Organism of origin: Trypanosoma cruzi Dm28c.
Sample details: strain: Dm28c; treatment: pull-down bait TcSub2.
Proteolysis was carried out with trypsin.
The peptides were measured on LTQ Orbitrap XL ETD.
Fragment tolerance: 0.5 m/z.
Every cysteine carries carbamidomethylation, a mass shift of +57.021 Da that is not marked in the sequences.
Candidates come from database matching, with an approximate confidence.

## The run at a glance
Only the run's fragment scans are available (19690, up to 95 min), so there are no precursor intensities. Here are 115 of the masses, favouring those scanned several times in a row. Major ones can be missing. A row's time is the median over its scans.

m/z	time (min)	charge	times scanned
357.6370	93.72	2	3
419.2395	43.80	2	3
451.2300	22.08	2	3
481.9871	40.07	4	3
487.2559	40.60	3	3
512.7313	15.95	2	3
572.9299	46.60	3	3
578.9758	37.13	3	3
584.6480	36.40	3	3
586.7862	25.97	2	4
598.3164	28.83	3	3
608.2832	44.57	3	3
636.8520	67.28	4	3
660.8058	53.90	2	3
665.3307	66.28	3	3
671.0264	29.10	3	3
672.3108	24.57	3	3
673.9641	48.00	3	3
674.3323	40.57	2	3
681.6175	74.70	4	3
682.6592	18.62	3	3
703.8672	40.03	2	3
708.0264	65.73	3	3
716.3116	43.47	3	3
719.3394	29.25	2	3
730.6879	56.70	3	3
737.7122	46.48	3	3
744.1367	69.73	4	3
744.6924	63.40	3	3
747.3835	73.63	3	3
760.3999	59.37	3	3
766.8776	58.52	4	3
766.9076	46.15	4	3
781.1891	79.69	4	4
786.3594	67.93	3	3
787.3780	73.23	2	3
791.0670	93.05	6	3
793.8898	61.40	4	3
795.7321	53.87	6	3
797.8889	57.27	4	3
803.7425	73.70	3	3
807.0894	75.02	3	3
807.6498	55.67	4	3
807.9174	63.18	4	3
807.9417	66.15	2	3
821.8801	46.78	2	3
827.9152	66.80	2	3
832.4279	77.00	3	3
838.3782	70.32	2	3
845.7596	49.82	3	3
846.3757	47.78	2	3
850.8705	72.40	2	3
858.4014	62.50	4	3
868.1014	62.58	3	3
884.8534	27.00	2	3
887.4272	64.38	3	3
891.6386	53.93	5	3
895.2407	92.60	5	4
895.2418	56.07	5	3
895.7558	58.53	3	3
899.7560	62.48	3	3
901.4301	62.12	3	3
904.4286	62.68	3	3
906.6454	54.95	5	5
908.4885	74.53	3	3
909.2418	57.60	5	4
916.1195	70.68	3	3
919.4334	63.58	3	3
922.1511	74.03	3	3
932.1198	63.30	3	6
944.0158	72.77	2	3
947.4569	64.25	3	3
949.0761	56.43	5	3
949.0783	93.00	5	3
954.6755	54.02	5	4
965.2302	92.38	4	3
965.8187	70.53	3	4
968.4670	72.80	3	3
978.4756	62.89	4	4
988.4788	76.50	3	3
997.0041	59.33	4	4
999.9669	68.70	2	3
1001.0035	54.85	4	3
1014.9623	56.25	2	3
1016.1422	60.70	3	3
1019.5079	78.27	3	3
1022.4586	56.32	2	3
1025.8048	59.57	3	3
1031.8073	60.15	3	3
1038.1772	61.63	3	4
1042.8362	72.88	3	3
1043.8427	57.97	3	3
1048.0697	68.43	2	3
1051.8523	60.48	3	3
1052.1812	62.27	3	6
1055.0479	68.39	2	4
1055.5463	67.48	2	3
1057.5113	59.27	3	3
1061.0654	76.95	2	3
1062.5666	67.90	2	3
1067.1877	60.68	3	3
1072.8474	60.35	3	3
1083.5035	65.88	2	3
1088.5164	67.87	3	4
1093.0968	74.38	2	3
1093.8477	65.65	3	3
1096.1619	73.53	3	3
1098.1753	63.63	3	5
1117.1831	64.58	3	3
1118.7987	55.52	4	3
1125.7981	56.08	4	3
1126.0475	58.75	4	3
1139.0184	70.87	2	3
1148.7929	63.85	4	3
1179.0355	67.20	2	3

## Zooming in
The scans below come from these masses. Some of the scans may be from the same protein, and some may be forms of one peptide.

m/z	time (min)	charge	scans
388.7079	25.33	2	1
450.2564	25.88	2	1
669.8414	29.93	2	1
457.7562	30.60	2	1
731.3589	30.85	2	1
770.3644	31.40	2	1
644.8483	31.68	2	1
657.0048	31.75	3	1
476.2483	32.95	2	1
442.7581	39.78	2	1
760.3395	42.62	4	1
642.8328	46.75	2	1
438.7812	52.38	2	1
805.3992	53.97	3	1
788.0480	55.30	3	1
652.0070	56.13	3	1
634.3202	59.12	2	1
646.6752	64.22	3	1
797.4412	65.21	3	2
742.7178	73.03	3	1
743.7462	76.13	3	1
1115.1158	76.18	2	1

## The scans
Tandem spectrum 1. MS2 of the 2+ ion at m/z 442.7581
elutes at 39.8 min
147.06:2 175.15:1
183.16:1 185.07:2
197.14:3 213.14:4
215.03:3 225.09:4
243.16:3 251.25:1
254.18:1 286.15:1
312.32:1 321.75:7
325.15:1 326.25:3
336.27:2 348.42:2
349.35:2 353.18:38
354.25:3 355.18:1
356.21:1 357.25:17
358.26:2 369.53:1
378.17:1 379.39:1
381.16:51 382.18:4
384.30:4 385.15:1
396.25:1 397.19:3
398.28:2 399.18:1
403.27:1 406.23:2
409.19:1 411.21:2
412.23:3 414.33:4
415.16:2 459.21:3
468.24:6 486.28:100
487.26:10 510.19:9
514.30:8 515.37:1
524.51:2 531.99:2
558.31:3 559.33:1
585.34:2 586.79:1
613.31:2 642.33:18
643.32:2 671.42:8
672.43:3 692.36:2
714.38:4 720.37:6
Top hit: ELGVEPIK, very strong
Protein: Histidine ammonia-lyase (C4B63_63g35, A0A2V2UYJ3)
What each peak is:
357.25	y3
486.28	y4
642.33	y6
321.75	y6²⁺
468.24	y4-H2O
225.09	b2-H2O
381.16	b4-H2O
510.19	b5-H2O
720.37	b7-H2O
215.03	a2
358.26	y3 13C
382.18	b4-H2O 13C
487.26	y4 13C
643.32	y6 13C

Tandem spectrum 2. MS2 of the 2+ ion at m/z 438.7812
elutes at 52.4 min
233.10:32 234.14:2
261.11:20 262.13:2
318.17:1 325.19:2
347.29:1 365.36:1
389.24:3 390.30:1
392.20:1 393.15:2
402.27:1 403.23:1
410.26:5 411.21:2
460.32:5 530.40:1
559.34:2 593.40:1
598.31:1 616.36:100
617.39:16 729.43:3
Top hit: FLGVLTVK, very strong
Protein: Histidine ammonia-lyase (C4B63_63g35, A0A2V2UYJ3)
What each peak is:
460.32	y4
616.36	y6
729.43	y7
261.11	b2
233.10	a2
389.24	a4
617.39	y6 13C

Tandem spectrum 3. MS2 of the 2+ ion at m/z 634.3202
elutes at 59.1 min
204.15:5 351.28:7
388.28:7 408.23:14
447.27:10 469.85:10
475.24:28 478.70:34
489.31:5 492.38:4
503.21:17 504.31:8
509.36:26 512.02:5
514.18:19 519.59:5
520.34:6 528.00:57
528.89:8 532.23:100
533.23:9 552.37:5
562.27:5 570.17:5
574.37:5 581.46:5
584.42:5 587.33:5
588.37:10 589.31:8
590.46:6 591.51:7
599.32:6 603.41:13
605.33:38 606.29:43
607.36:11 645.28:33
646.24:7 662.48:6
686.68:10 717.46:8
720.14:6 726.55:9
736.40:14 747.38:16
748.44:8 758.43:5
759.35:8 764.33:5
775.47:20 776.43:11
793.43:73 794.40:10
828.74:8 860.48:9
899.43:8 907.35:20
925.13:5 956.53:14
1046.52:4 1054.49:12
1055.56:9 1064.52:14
Top hit: [Gln->pyro-Glu]-QTVYGINTGFGK, very strong
Protein: Histidine ammonia-lyase (C4B63_63g35, A0A2V2UYJ3)
What each peak is:
204.15	y2
351.28	y3
408.23	y4
509.36	y5
736.40	y7
793.43	y8
956.53	y9
478.70	y9²⁺
1055.56	y10
475.24	b4
532.23	b5
645.28	b6
759.35	b7
860.48	b8
1064.52	b10
606.29	y6-NH3
775.47	y8-H2O
514.18	b5-H2O
899.43	b9-H2O
1046.52	b10-H2O
447.27	a4
533.23	b5 13C
607.36	y6-NH3 13C
646.24	b6 13C
794.40	y8 13C

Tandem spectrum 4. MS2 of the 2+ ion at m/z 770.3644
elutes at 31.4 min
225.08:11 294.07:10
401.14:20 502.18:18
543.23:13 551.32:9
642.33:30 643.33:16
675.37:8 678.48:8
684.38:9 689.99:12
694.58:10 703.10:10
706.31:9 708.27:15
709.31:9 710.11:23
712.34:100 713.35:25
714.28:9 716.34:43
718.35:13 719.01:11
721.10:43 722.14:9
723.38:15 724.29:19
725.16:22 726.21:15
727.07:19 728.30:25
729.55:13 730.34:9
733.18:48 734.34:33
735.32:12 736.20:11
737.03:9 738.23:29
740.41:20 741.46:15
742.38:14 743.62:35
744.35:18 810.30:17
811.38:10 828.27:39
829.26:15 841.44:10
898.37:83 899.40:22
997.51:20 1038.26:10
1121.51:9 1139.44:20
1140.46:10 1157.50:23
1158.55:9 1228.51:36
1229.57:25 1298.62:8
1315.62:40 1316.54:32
Top hit: SHSACVGEPLTPER, very strong
Protein: Histidine ammonia-lyase (C4B63_63g35, A0A2V2UYJ3)
What each peak is:
401.14	y3
502.18	y4
712.34	y6
841.44	y7
898.37	y8
997.51	y9
1157.50	y10
1228.51	y11
1315.62	y12
727.07	y13²⁺
225.08	b2
543.23	b5
642.33	b6
828.27	b8
1038.26	b10
1139.44	b11
294.07	b3-H2O
810.30	b8-H2O
1121.51	b11-H2O
643.33	b6 13C
713.35	y6 13C
811.38	b8-H2O 13C
829.26	b8 13C
899.40	y8 13C
1158.55	y10 13C
1229.57	y11 13C
1316.54	y12 13C

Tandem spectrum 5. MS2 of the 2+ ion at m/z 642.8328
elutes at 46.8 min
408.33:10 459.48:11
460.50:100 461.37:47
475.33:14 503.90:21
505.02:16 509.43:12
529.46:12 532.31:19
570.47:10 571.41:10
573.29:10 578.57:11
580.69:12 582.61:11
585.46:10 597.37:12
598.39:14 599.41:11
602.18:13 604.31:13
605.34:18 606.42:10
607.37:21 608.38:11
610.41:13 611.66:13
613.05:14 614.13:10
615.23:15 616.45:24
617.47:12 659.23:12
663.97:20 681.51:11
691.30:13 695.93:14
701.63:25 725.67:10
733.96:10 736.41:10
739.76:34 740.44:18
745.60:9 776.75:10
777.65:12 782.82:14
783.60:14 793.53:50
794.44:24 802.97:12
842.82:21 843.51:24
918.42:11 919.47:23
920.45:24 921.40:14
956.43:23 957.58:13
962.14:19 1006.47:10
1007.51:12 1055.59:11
Relative to scan 3, this peptide measures about 17.03 Da heavier. Recurring here: scan 3's y4, y5, y7, y8, y9 and y10.
Top hit: QTVYGINTGFGK, strong
Protein: Histidine ammonia-lyase (C4B63_63g35, A0A2V2UYJ3)
What each peak is:
408.33	y4
509.43	y5
736.41	y7
793.53	y8
956.43	y9
1055.59	y10
475.33	b4-NH3
532.31	b5-NH3
794.44	y8 13C
957.58	y9 13C

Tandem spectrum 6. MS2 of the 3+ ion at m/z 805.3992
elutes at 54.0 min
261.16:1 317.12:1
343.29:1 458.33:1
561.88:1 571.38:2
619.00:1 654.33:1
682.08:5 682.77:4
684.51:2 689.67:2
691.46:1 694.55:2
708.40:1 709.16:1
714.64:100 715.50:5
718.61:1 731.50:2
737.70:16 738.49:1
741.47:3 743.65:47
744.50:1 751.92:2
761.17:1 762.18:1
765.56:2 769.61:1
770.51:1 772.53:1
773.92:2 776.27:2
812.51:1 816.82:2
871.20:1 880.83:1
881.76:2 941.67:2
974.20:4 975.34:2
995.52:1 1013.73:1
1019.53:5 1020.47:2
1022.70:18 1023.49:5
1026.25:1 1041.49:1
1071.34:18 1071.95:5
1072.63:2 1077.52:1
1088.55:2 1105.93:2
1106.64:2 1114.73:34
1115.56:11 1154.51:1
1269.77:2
Top hit: SVSPPWEEDRVINTDIDNVTK, very strong
Protein: Histidine ammonia-lyase (C4B63_63g35, A0A2V2UYJ3)
What each peak is:
1019.53	y9
974.20	y16²⁺
1022.70	y17²⁺
682.08	y17³⁺
1071.34	y18²⁺
714.64	y18³⁺
1114.73	y19²⁺
743.65	y19³⁺
737.70	y19-H2O³⁺ or y19-NH3³⁺
1020.47	y9 13C

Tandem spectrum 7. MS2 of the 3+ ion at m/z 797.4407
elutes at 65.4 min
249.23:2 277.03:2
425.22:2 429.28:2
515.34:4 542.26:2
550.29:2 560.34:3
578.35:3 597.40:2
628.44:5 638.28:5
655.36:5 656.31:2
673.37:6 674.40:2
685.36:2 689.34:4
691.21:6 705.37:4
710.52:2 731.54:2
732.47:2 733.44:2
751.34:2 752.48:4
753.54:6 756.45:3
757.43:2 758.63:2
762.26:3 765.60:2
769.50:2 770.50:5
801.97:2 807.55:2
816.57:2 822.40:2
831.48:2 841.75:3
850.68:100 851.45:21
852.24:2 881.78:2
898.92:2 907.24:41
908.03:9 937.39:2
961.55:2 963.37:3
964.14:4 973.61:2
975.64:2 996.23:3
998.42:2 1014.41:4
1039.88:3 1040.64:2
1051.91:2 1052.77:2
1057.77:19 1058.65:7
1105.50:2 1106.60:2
Top hit: FESTIIPPHQLEELQLNLIR, very strong
Protein: Histidine ammonia-lyase (C4B63_63g35, A0A2V2UYJ3)
What each peak is:
515.34	y4
628.44	y5
756.45	y6
753.54	y12²⁺
801.97	y13²⁺
850.68	y14²⁺
907.24	y15²⁺
1057.77	y18²⁺
277.03	b2
578.35	b5
560.34	b5-H2O
673.37	b6-H2O
770.50	b7-H2O
674.40	b6-H2O 13C
757.43	y6 13C

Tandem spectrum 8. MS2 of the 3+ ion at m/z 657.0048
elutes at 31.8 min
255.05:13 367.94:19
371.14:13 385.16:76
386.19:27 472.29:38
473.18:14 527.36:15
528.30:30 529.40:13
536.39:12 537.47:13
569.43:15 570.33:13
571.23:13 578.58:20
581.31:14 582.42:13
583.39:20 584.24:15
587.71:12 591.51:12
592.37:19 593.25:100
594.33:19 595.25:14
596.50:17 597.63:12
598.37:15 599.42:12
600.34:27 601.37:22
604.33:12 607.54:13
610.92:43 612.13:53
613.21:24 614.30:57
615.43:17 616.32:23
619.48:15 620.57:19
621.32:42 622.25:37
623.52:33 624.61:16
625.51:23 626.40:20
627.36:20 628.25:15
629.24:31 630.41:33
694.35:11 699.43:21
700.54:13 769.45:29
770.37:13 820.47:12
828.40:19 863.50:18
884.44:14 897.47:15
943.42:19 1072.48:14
Top hit: ERLEQLQEDEVKNNPK, very strong
Protein: Small glutamine-rich tetratricopeptide repeat protein (TCDM_02157, V5BX66)
What each peak is:
472.29	y4
600.34	y5
699.43	y6
828.40	y7
943.42	y8
1072.48	y9
614.30	y15³⁺
528.30	b4
769.45	b6
385.16	b6²⁺
897.47	b7
571.23	b9²⁺
863.50	b14²⁺
583.39	y5-NH3
473.18	y4 13C
529.40	b4 13C
700.54	y6 13C
770.37	b6 13C

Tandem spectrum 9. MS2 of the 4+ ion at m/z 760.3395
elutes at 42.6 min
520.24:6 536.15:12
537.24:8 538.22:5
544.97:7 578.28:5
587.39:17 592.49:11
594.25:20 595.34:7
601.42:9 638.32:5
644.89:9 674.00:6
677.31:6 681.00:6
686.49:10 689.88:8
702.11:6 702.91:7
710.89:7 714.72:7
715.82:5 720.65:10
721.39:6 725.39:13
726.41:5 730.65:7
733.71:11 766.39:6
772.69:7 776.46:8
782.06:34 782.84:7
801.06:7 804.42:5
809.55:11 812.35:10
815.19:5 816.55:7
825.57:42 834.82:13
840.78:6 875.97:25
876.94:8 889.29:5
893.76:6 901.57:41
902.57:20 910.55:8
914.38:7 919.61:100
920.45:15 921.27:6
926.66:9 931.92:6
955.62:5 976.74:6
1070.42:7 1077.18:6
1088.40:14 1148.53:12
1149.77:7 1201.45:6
Top hit: VYCHPASADSISTSAAQEDHVSMGGFSAR, very strong
Protein: Histidine ammonia-lyase (C4B63_63g35, A0A2V2UYJ3)
What each peak is:
594.25	y6
725.39	y7
812.35	y8
782.06	y15²⁺
825.57	y16²⁺
875.97	y17²⁺
919.61	y18²⁺
1077.18	y21²⁺
815.19	b7
1088.40	b10
1201.45	b11
601.42	b11²⁺
644.89	b12²⁺
834.82	b24³⁺
1070.42	b10-H2O
1148.53	b22-H2O²⁺
595.34	y6 13C
726.41	y7 13C

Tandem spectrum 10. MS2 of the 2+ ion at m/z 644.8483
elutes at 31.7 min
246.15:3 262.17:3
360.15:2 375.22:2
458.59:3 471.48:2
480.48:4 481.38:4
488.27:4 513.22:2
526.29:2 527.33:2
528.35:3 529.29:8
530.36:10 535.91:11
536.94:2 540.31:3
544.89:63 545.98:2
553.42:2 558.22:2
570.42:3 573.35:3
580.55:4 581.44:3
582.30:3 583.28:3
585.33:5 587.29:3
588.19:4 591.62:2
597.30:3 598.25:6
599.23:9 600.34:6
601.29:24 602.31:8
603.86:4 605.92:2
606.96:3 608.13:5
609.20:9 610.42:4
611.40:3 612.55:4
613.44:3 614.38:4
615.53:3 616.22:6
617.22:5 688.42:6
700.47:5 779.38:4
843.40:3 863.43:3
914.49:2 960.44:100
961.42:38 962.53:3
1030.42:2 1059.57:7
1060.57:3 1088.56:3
Top hit: TVKPYVPEEAR, very strong
Protein: Histidine ammonia-lyase (C4B63_63g35, A0A2V2UYJ3)
What each peak is:
246.15	y2
375.22	y3
601.29	y5
700.47	y6
863.43	y7
960.44	y8
1088.56	y9
544.89	y9²⁺
688.42	b6
914.49	b8
535.91	y9-H2O²⁺
602.31	y5 13C
961.42	y8 13C

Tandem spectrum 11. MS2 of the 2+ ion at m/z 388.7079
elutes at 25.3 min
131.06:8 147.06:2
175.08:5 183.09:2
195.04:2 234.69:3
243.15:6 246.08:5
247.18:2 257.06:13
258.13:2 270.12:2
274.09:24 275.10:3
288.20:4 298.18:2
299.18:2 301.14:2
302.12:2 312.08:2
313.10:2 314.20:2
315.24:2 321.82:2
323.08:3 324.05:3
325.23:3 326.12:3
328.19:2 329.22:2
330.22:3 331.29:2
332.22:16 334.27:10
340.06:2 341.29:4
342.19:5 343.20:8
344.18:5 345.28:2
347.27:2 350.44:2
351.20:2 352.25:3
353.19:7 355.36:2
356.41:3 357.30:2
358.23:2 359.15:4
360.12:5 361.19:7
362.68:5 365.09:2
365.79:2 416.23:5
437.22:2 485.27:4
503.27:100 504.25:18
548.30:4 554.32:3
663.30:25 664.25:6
Top hit: ICAASVR, moderate
Protein: Rapamycin-insensitive companion of TOR2 (TCDM_05209, V5BNR6), if the peptide is right
What each peak is:
175.08	y1
361.19	y3
503.27	y5
663.30	y6
332.22	y6²⁺
416.23	b4
343.20	y3-H2O
246.08	a2
257.06	y2-NH3 or b2-NH3
274.09	b2 or y2
504.25	y5 13C
664.25	y6 13C

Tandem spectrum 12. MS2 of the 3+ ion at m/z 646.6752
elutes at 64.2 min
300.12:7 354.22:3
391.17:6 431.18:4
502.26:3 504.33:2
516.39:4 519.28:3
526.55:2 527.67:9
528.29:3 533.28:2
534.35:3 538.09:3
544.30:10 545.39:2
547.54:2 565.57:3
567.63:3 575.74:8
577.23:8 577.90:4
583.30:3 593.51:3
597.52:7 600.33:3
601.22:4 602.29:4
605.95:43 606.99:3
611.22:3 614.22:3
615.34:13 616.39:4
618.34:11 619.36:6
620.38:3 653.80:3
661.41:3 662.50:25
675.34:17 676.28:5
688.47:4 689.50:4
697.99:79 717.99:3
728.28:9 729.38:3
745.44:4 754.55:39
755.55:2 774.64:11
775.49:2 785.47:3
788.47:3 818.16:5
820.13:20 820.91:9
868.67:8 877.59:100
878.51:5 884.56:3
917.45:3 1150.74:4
Top hit: ALDMLAIGVHELGNISER, very strong
Protein: Histidine ammonia-lyase (C4B63_63g35, A0A2V2UYJ3)
What each peak is:
391.17	y3
504.33	y4
618.34	y5
675.34	y6
788.47	y7
917.45	y8
527.67	y9²⁺
577.23	y10²⁺
605.95	y11²⁺
662.50	y12²⁺
697.99	y13²⁺
754.55	y14²⁺
820.13	y15²⁺
877.59	y16²⁺
300.12	b3
431.18	b4
544.30	b5
615.34	b6
728.28	b7
785.47	b8
884.56	b9
1150.74	b11
575.74	b11²⁺
717.99	b14²⁺
774.64	b15²⁺
600.33	y5-H2O
868.67	y16-H2O²⁺
545.39	b5 13C
616.39	b6 13C
619.36	y5 13C
676.28	y6 13C
729.38	b7 13C

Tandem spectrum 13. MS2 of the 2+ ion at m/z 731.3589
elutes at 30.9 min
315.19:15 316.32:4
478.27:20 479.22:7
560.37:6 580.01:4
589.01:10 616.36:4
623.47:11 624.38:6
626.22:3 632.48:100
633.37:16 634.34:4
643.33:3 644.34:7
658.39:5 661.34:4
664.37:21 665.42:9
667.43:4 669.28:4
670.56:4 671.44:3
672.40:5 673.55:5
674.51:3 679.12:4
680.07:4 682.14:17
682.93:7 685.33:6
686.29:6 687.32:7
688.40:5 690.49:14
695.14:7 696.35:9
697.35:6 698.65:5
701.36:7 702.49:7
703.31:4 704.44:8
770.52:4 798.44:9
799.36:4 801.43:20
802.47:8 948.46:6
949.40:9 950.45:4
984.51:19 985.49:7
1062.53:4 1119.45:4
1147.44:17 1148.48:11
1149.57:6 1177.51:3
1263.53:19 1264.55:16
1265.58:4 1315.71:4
Top hit: VVSGGNFHGEYPAK, very strong
Protein: Histidine ammonia-lyase (C4B63_63g35, A0A2V2UYJ3)
What each peak is:
315.19	y3
478.27	y4
664.37	y6
801.43	y7
948.46	y8
1062.53	y9
560.37	y10²⁺
589.01	y11²⁺
1263.53	y12
632.48	y12²⁺
682.14	y13²⁺
661.34	b7
798.44	b8
984.51	b10
1147.44	b11
1315.71	b13
623.47	y12-H2O²⁺
643.33	b7-H2O
644.34	b7-NH3
479.22	y4 13C
665.42	y6 13C
799.36	b8 13C
802.47	y7 13C
985.49	b10 13C
1148.48	b11 13C
1264.55	y12 13C

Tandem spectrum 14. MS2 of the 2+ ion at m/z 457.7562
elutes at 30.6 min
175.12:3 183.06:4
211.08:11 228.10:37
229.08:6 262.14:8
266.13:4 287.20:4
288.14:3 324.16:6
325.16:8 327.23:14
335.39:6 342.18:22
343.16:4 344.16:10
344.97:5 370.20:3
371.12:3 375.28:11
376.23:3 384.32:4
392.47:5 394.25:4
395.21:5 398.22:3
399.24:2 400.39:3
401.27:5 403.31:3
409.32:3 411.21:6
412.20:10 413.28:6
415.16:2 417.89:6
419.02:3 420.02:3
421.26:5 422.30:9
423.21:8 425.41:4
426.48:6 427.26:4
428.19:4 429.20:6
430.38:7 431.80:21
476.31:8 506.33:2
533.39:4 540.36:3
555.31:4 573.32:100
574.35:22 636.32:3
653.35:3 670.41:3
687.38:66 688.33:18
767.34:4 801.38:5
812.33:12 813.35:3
Top hit: LNNPTLSR, very strong
Protein: Histidine ammonia-lyase (C4B63_63g35, A0A2V2UYJ3)
What each peak is:
175.12	y1
262.14	y2
375.28	y3
476.31	y4
573.32	y5
687.38	y6
344.16	y6²⁺
801.38	y7
228.10	b2
342.18	b3
540.36	b5
653.35	b6
555.31	y5-H2O
211.08	b2-NH3
324.16	b3-H2O
325.16	b3-NH3
421.26	b4-H2O
422.30	b4-NH3
636.32	b6-NH3
376.23	y3 13C
574.35	y5 13C
688.33	y6 13C

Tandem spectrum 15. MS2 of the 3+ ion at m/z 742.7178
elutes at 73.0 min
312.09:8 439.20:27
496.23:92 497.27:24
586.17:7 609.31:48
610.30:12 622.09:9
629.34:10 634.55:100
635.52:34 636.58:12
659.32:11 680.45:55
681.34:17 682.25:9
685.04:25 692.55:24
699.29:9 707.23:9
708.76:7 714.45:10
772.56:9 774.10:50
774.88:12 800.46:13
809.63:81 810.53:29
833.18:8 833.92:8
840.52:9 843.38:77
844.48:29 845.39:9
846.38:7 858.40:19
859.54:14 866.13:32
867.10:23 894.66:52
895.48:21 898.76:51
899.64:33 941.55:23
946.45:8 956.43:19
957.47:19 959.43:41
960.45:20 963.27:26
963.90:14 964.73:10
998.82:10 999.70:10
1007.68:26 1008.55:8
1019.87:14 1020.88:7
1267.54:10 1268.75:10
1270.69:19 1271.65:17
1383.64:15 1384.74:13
Top hit: VILDGCSLTPDVLYALGYEK, very strong
Protein: Histidine ammonia-lyase (C4B63_63g35, A0A2V2UYJ3)
What each peak is:
439.20	y3
496.23	y4
609.31	y5
680.45	y6
843.38	y7
956.43	y8
1267.54	y11
634.55	y11²⁺
685.04	y12²⁺
1007.68	y18²⁺
858.40	b8
959.43	b9
1270.69	b12
1383.64	b13
692.55	b13²⁺
774.10	b14²⁺
809.63	b15²⁺
866.13	b16²⁺
894.66	b17²⁺
941.55	b9-H2O
800.46	b15-H2O²⁺
497.27	y4 13C
610.30	y5 13C
681.34	y6 13C
844.48	y7 13C
960.45	b9 13C
1271.65	b12 13C
1384.74	b13 13C

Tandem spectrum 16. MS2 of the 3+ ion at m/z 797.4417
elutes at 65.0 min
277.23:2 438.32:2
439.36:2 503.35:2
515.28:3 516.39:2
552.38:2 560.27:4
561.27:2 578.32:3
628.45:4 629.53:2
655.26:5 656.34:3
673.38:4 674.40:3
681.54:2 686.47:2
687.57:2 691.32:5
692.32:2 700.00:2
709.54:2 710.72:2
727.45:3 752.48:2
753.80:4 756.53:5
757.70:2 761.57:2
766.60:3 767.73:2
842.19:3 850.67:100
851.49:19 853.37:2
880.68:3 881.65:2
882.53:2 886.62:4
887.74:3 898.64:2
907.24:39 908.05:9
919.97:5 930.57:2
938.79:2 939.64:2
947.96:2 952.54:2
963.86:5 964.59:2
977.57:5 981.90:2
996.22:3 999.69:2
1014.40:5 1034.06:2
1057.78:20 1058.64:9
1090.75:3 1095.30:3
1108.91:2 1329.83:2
The same precursor as scan 7 and at about the same time. Recurring here: scan 7's b5, y4, y5, y6, y14²⁺, y15²⁺ and y18²⁺.
Top hit: FESTIIPPHQLEELQLNLIR, very strong
Protein: Histidine ammonia-lyase (C4B63_63g35, A0A2V2UYJ3)
What each peak is:
515.28	y4
628.45	y5
756.53	y6
850.67	y14²⁺
907.24	y15²⁺
963.86	y16²⁺
1014.40	y17²⁺
1057.78	y18²⁺
578.32	b5
691.32	b6
938.79	b16²⁺
560.27	b5-H2O
673.38	b6-H2O
561.27	b5-H2O 13C
629.53	y5 13C
692.32	b6 13C
757.70	y6 13C

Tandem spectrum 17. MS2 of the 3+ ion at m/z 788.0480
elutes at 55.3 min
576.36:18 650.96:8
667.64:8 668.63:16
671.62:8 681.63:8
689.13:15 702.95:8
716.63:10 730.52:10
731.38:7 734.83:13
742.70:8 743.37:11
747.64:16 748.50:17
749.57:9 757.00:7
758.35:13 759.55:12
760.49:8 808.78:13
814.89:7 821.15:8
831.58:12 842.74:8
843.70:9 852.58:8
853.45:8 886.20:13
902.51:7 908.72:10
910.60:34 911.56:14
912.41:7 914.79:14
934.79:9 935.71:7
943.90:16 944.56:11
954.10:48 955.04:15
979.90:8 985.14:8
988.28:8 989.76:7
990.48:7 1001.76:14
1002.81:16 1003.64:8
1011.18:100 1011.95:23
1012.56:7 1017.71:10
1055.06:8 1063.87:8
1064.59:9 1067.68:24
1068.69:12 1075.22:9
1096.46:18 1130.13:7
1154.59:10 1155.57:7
Top hit: NGGLNSGFMIAHCTAAALVSENK, very strong
Protein: Histidine ammonia-lyase (C4B63_63g35, A0A2V2UYJ3)
What each peak is:
576.36	y5
831.58	y8
902.51	y9
650.96	y12²⁺
808.78	y15²⁺
910.60	y17²⁺
954.10	y18²⁺
1011.18	y19²⁺
1067.68	y20²⁺
1096.46	y21²⁺
743.37	y14²⁺ or y7-NH3

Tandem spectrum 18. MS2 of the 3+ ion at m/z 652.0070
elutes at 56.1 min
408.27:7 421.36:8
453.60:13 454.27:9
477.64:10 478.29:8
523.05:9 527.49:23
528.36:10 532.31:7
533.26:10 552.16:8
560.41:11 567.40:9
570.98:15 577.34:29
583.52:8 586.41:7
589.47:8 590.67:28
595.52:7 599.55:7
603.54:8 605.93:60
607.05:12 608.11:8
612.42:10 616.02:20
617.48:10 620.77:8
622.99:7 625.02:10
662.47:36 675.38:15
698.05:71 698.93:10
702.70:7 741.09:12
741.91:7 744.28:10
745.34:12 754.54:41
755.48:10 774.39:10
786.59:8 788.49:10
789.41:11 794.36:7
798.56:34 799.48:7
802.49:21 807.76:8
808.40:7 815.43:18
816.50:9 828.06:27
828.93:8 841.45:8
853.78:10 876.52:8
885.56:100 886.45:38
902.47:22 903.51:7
Against scan 12, this peptide measures about 16.00 Da heavier. Shared peaks include that scan's y6, y7, y10²⁺, y11²⁺, y12²⁺, y13²⁺ and y14²⁺. Moved by the same mass, divided by the ion's charge: scan 12's b5 to 560.41, y15²⁺ to 828.06, y16²⁺ to 885.56.
Top hit: ALDM[Oxidation]LAIGVHELGNISER, very strong
Protein: Histidine ammonia-lyase (C4B63_63g35, A0A2V2UYJ3)
What each peak is:
675.38	y6
788.49	y7
577.34	y10²⁺
605.93	y11²⁺
662.47	y12²⁺
698.05	y13²⁺
754.54	y14²⁺
828.06	y15²⁺
885.56	y16²⁺
560.41	b5

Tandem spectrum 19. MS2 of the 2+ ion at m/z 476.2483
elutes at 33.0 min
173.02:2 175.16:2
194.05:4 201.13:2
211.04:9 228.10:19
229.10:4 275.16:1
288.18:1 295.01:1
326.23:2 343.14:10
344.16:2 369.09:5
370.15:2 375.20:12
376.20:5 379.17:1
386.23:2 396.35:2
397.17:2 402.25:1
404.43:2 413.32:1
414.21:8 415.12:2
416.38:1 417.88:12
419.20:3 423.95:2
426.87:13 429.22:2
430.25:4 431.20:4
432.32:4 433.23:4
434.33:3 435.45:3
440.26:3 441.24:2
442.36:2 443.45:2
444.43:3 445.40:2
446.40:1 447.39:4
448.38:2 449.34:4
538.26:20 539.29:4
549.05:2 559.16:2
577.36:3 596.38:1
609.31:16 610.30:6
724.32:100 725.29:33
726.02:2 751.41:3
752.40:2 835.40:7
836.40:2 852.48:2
Top hit: VQDAYSIR, very strong
Protein: Histidine ammonia-lyase (C4B63_63g35, A0A2V2UYJ3)
What each peak is:
175.16	y1
288.18	y2
375.20	y3
538.26	y4
609.31	y5
724.32	y6
852.48	y7
426.87	y7²⁺
228.10	b2
343.14	b3
414.21	b4
577.36	b5
835.40	y7-NH3
417.88	y7-H2O²⁺
211.04	b2-NH3
326.23	b3-NH3
397.17	b4-NH3
415.12	b4 13C
539.29	y4 13C
610.30	y5 13C
725.29	y6 13C
836.40	y7-NH3 13C

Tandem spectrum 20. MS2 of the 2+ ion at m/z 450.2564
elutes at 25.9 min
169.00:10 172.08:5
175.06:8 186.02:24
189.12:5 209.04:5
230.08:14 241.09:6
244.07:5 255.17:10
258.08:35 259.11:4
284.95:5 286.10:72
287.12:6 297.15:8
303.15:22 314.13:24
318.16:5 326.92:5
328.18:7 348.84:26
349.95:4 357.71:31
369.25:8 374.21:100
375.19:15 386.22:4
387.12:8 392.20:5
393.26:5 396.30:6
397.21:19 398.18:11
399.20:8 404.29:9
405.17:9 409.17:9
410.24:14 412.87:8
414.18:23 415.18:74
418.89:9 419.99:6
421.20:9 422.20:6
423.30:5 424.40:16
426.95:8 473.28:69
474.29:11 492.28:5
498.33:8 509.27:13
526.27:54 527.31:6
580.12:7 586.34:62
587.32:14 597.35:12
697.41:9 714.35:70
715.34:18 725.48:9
Top hit: GQQLVAQR, very strong
Protein: Histidine ammonia-lyase (C4B63_63g35, A0A2V2UYJ3)
What each peak is:
175.06	y1
303.15	y2
374.21	y3
473.28	y4
586.34	y5
714.35	y6
357.71	y6²⁺
186.02	b2
314.13	b3
526.27	b5
597.35	b6
725.48	b7
169.00	b2-NH3
297.15	b3-NH3
409.17	b4-H2O
410.24	b4-NH3
509.27	b5-NH3
286.10	a3
697.41	y6-NH3 or a7
375.19	y3 13C
474.29	y4 13C
527.31	b5 13C
587.32	y5 13C
715.34	y6 13C

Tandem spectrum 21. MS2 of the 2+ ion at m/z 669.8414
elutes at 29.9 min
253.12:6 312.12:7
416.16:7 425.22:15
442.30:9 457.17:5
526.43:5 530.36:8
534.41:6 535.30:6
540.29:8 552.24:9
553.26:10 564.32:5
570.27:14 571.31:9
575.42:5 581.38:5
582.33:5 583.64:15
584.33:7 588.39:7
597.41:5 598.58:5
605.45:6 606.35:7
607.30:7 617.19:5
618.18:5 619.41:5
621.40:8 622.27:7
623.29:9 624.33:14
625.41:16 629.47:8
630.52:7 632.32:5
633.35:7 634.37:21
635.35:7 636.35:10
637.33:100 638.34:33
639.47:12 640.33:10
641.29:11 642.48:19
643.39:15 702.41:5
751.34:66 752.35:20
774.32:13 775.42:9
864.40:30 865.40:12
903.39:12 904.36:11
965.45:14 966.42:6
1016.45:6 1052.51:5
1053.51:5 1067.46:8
Top hit: ATNSTLNPDIHR, very strong
Protein: Histidine ammonia-lyase (C4B63_63g35, A0A2V2UYJ3)
What each peak is:
312.12	y2
425.22	y3
540.29	y4
637.33	y5
751.34	y6
864.40	y7
965.45	y8
1052.51	y9
634.37	y11²⁺
588.39	b6
702.41	b7
625.41	y11-H2O²⁺
457.17	b5-H2O
570.27	b6-H2O
638.34	y5 13C
752.35	y6 13C
865.40	y7 13C
966.42	y8 13C

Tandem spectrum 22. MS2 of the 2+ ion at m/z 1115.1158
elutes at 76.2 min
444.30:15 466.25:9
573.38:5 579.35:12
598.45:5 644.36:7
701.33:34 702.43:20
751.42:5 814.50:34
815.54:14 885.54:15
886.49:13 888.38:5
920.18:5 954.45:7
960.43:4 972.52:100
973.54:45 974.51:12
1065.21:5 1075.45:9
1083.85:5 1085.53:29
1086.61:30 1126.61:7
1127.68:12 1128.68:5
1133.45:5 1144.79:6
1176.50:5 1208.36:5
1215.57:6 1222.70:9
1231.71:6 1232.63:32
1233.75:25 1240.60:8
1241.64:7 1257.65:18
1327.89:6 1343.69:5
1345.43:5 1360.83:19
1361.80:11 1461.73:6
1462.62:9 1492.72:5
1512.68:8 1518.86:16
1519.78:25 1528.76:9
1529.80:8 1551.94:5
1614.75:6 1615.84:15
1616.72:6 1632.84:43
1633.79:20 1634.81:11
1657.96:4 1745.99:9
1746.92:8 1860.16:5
Top hit: EGLALINGTQFISALGAEAVVR, very strong
Protein: Histidine ammonia-lyase (C4B63_63g35, A0A2V2UYJ3)
What each peak is:
444.30	y4
573.38	y5
644.36	y6
701.33	y7
814.50	y8
885.54	y9
972.52	y10
1085.53	y11
1232.63	y12
1360.83	y13
1461.73	y14
1518.86	y15
1632.84	y16
1745.99	y17
1257.65	b12
1528.76	b15
954.45	y10-H2O
1215.57	y12-NH3
1343.69	y13-NH3
1614.75	y16-H2O
1615.84	y16-NH3
466.25	b5-H2O
579.35	b6-H2O
751.42	b8-NH3
1126.61	b11-H2O
1240.60	b12-NH3
702.43	y7 13C
815.54	y8 13C
973.54	y10 13C
1233.75	y12 13C
1241.64	b12-NH3 13C
1361.80	y13 13C
1529.80	b15 13C
1616.72	y16-NH3 13C
1633.79	y16 13C
1746.92	y17 13C

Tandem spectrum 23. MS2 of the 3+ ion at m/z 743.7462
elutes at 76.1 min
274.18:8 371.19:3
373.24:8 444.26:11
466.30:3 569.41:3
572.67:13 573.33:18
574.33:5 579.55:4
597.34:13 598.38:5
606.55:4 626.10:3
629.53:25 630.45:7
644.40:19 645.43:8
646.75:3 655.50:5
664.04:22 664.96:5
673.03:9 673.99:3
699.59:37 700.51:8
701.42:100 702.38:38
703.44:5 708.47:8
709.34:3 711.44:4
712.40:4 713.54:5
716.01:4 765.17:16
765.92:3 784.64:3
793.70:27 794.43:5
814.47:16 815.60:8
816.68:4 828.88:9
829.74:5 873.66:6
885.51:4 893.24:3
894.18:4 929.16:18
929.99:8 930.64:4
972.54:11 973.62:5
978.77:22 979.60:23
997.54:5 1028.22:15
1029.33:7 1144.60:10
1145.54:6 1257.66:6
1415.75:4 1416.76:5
Same neutral mass as scan 22, at another charge and at about the same time. Recurring here: scan 22's b12, y4, y5, y6, y7, y8, y9 and y10.
Top hit: EGLALINGTQFISALGAEAVVR, very strong
Protein: Histidine ammonia-lyase (C4B63_63g35, A0A2V2UYJ3)
What each peak is:
274.18	y2
373.24	y3
444.26	y4
573.33	y5
644.40	y6
701.42	y7
814.47	y8
885.51	y9
972.54	y10
873.66	y17²⁺
371.19	b4
597.34	b6
711.44	b7
997.54	b10
1144.60	b11
572.67	b11²⁺
1257.66	b12
629.53	b12²⁺
673.03	b13²⁺
1415.75	b14
708.47	b14²⁺
765.17	b15²⁺
793.70	b16²⁺
828.88	b17²⁺
929.16	b19²⁺
978.77	b20²⁺
1028.22	b21²⁺
466.30	b5-H2O
979.60	b10-H2O
664.04	b13-H2O²⁺
699.59	b14-H2O²⁺
574.33	y5 13C
598.38	b6 13C
645.43	y6 13C
702.38	y7 13C
815.60	y8 13C
973.62	y10 13C
1145.54	b11 13C

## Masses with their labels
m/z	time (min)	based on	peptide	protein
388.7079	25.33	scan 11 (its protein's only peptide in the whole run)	ICAASVR (uncertain)	Rapamycin-insensitive companion of TOR2 (V5BNR6), if the peptide is right (rests on one peptide)
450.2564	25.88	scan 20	GQQLVAQR	Histidine ammonia-lyase (A0A2V2UYJ3)
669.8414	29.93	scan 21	ATNSTLNPDIHR	Histidine ammonia-lyase (A0A2V2UYJ3)
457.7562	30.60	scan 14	LNNPTLSR	Histidine ammonia-lyase (A0A2V2UYJ3)
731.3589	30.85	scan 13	VVSGGNFHGEYPAK	Histidine ammonia-lyase (A0A2V2UYJ3)
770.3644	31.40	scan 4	SHSACVGEPLTPER	Histidine ammonia-lyase (A0A2V2UYJ3)
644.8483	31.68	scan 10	TVKPYVPEEAR	Histidine ammonia-lyase (A0A2V2UYJ3)
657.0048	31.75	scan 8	ERLEQLQEDEVKNNPK	Small glutamine-rich tetratricopeptide repeat protein (V5BX66)
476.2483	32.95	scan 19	VQDAYSIR	Histidine ammonia-lyase (A0A2V2UYJ3)
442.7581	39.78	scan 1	ELGVEPIK	Histidine ammonia-lyase (A0A2V2UYJ3)
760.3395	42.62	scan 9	VYCHPASADSISTSAAQEDHVSMGGFSAR	Histidine ammonia-lyase (A0A2V2UYJ3)
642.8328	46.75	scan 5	QTVYGINTGFGK	Histidine ammonia-lyase (A0A2V2UYJ3)
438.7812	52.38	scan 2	FLGVLTVK	Histidine ammonia-lyase (A0A2V2UYJ3)
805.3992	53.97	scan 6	SVSPPWEEDRVINTDIDNVTK	Histidine ammonia-lyase (A0A2V2UYJ3)
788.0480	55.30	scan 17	NGGLNSGFMIAHCTAAALVSENK	Histidine ammonia-lyase (A0A2V2UYJ3)
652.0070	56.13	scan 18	ALDM[Oxidation]LAIGVHELGNISER	Histidine ammonia-lyase (A0A2V2UYJ3)
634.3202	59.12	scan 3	[Gln->pyro-Glu]-QTVYGINTGFGK	Histidine ammonia-lyase (A0A2V2UYJ3)
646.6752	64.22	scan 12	ALDMLAIGVHELGNISER	Histidine ammonia-lyase (A0A2V2UYJ3)
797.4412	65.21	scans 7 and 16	FESTIIPPHQLEELQLNLIR	Histidine ammonia-lyase (A0A2V2UYJ3)
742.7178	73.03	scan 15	VILDGCSLTPDVLYALGYEK	Histidine ammonia-lyase (A0A2V2UYJ3)
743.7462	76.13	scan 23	EGLALINGTQFISALGAEAVVR	Histidine ammonia-lyase (A0A2V2UYJ3)
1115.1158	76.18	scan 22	EGLALINGTQFISALGAEAVVR	Histidine ammonia-lyase (A0A2V2UYJ3)

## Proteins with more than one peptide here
- Scans 1, 2, 3, 4, 5, 6, 7, 9, 10, 12, 13, 14, 15, 16, 17, 18, 19, 20, 21, 22 and 23: 17 peptides of Histidine ammonia-lyase (C4B63_63g35, A0A2V2UYJ3). These scans cover residues 3-22, 51-96, 180-187, 192-213, 234-245, 251-258, 282-289, 330-361, 366-373, 381-432, 477-497 and 507-525 of its 534 residues.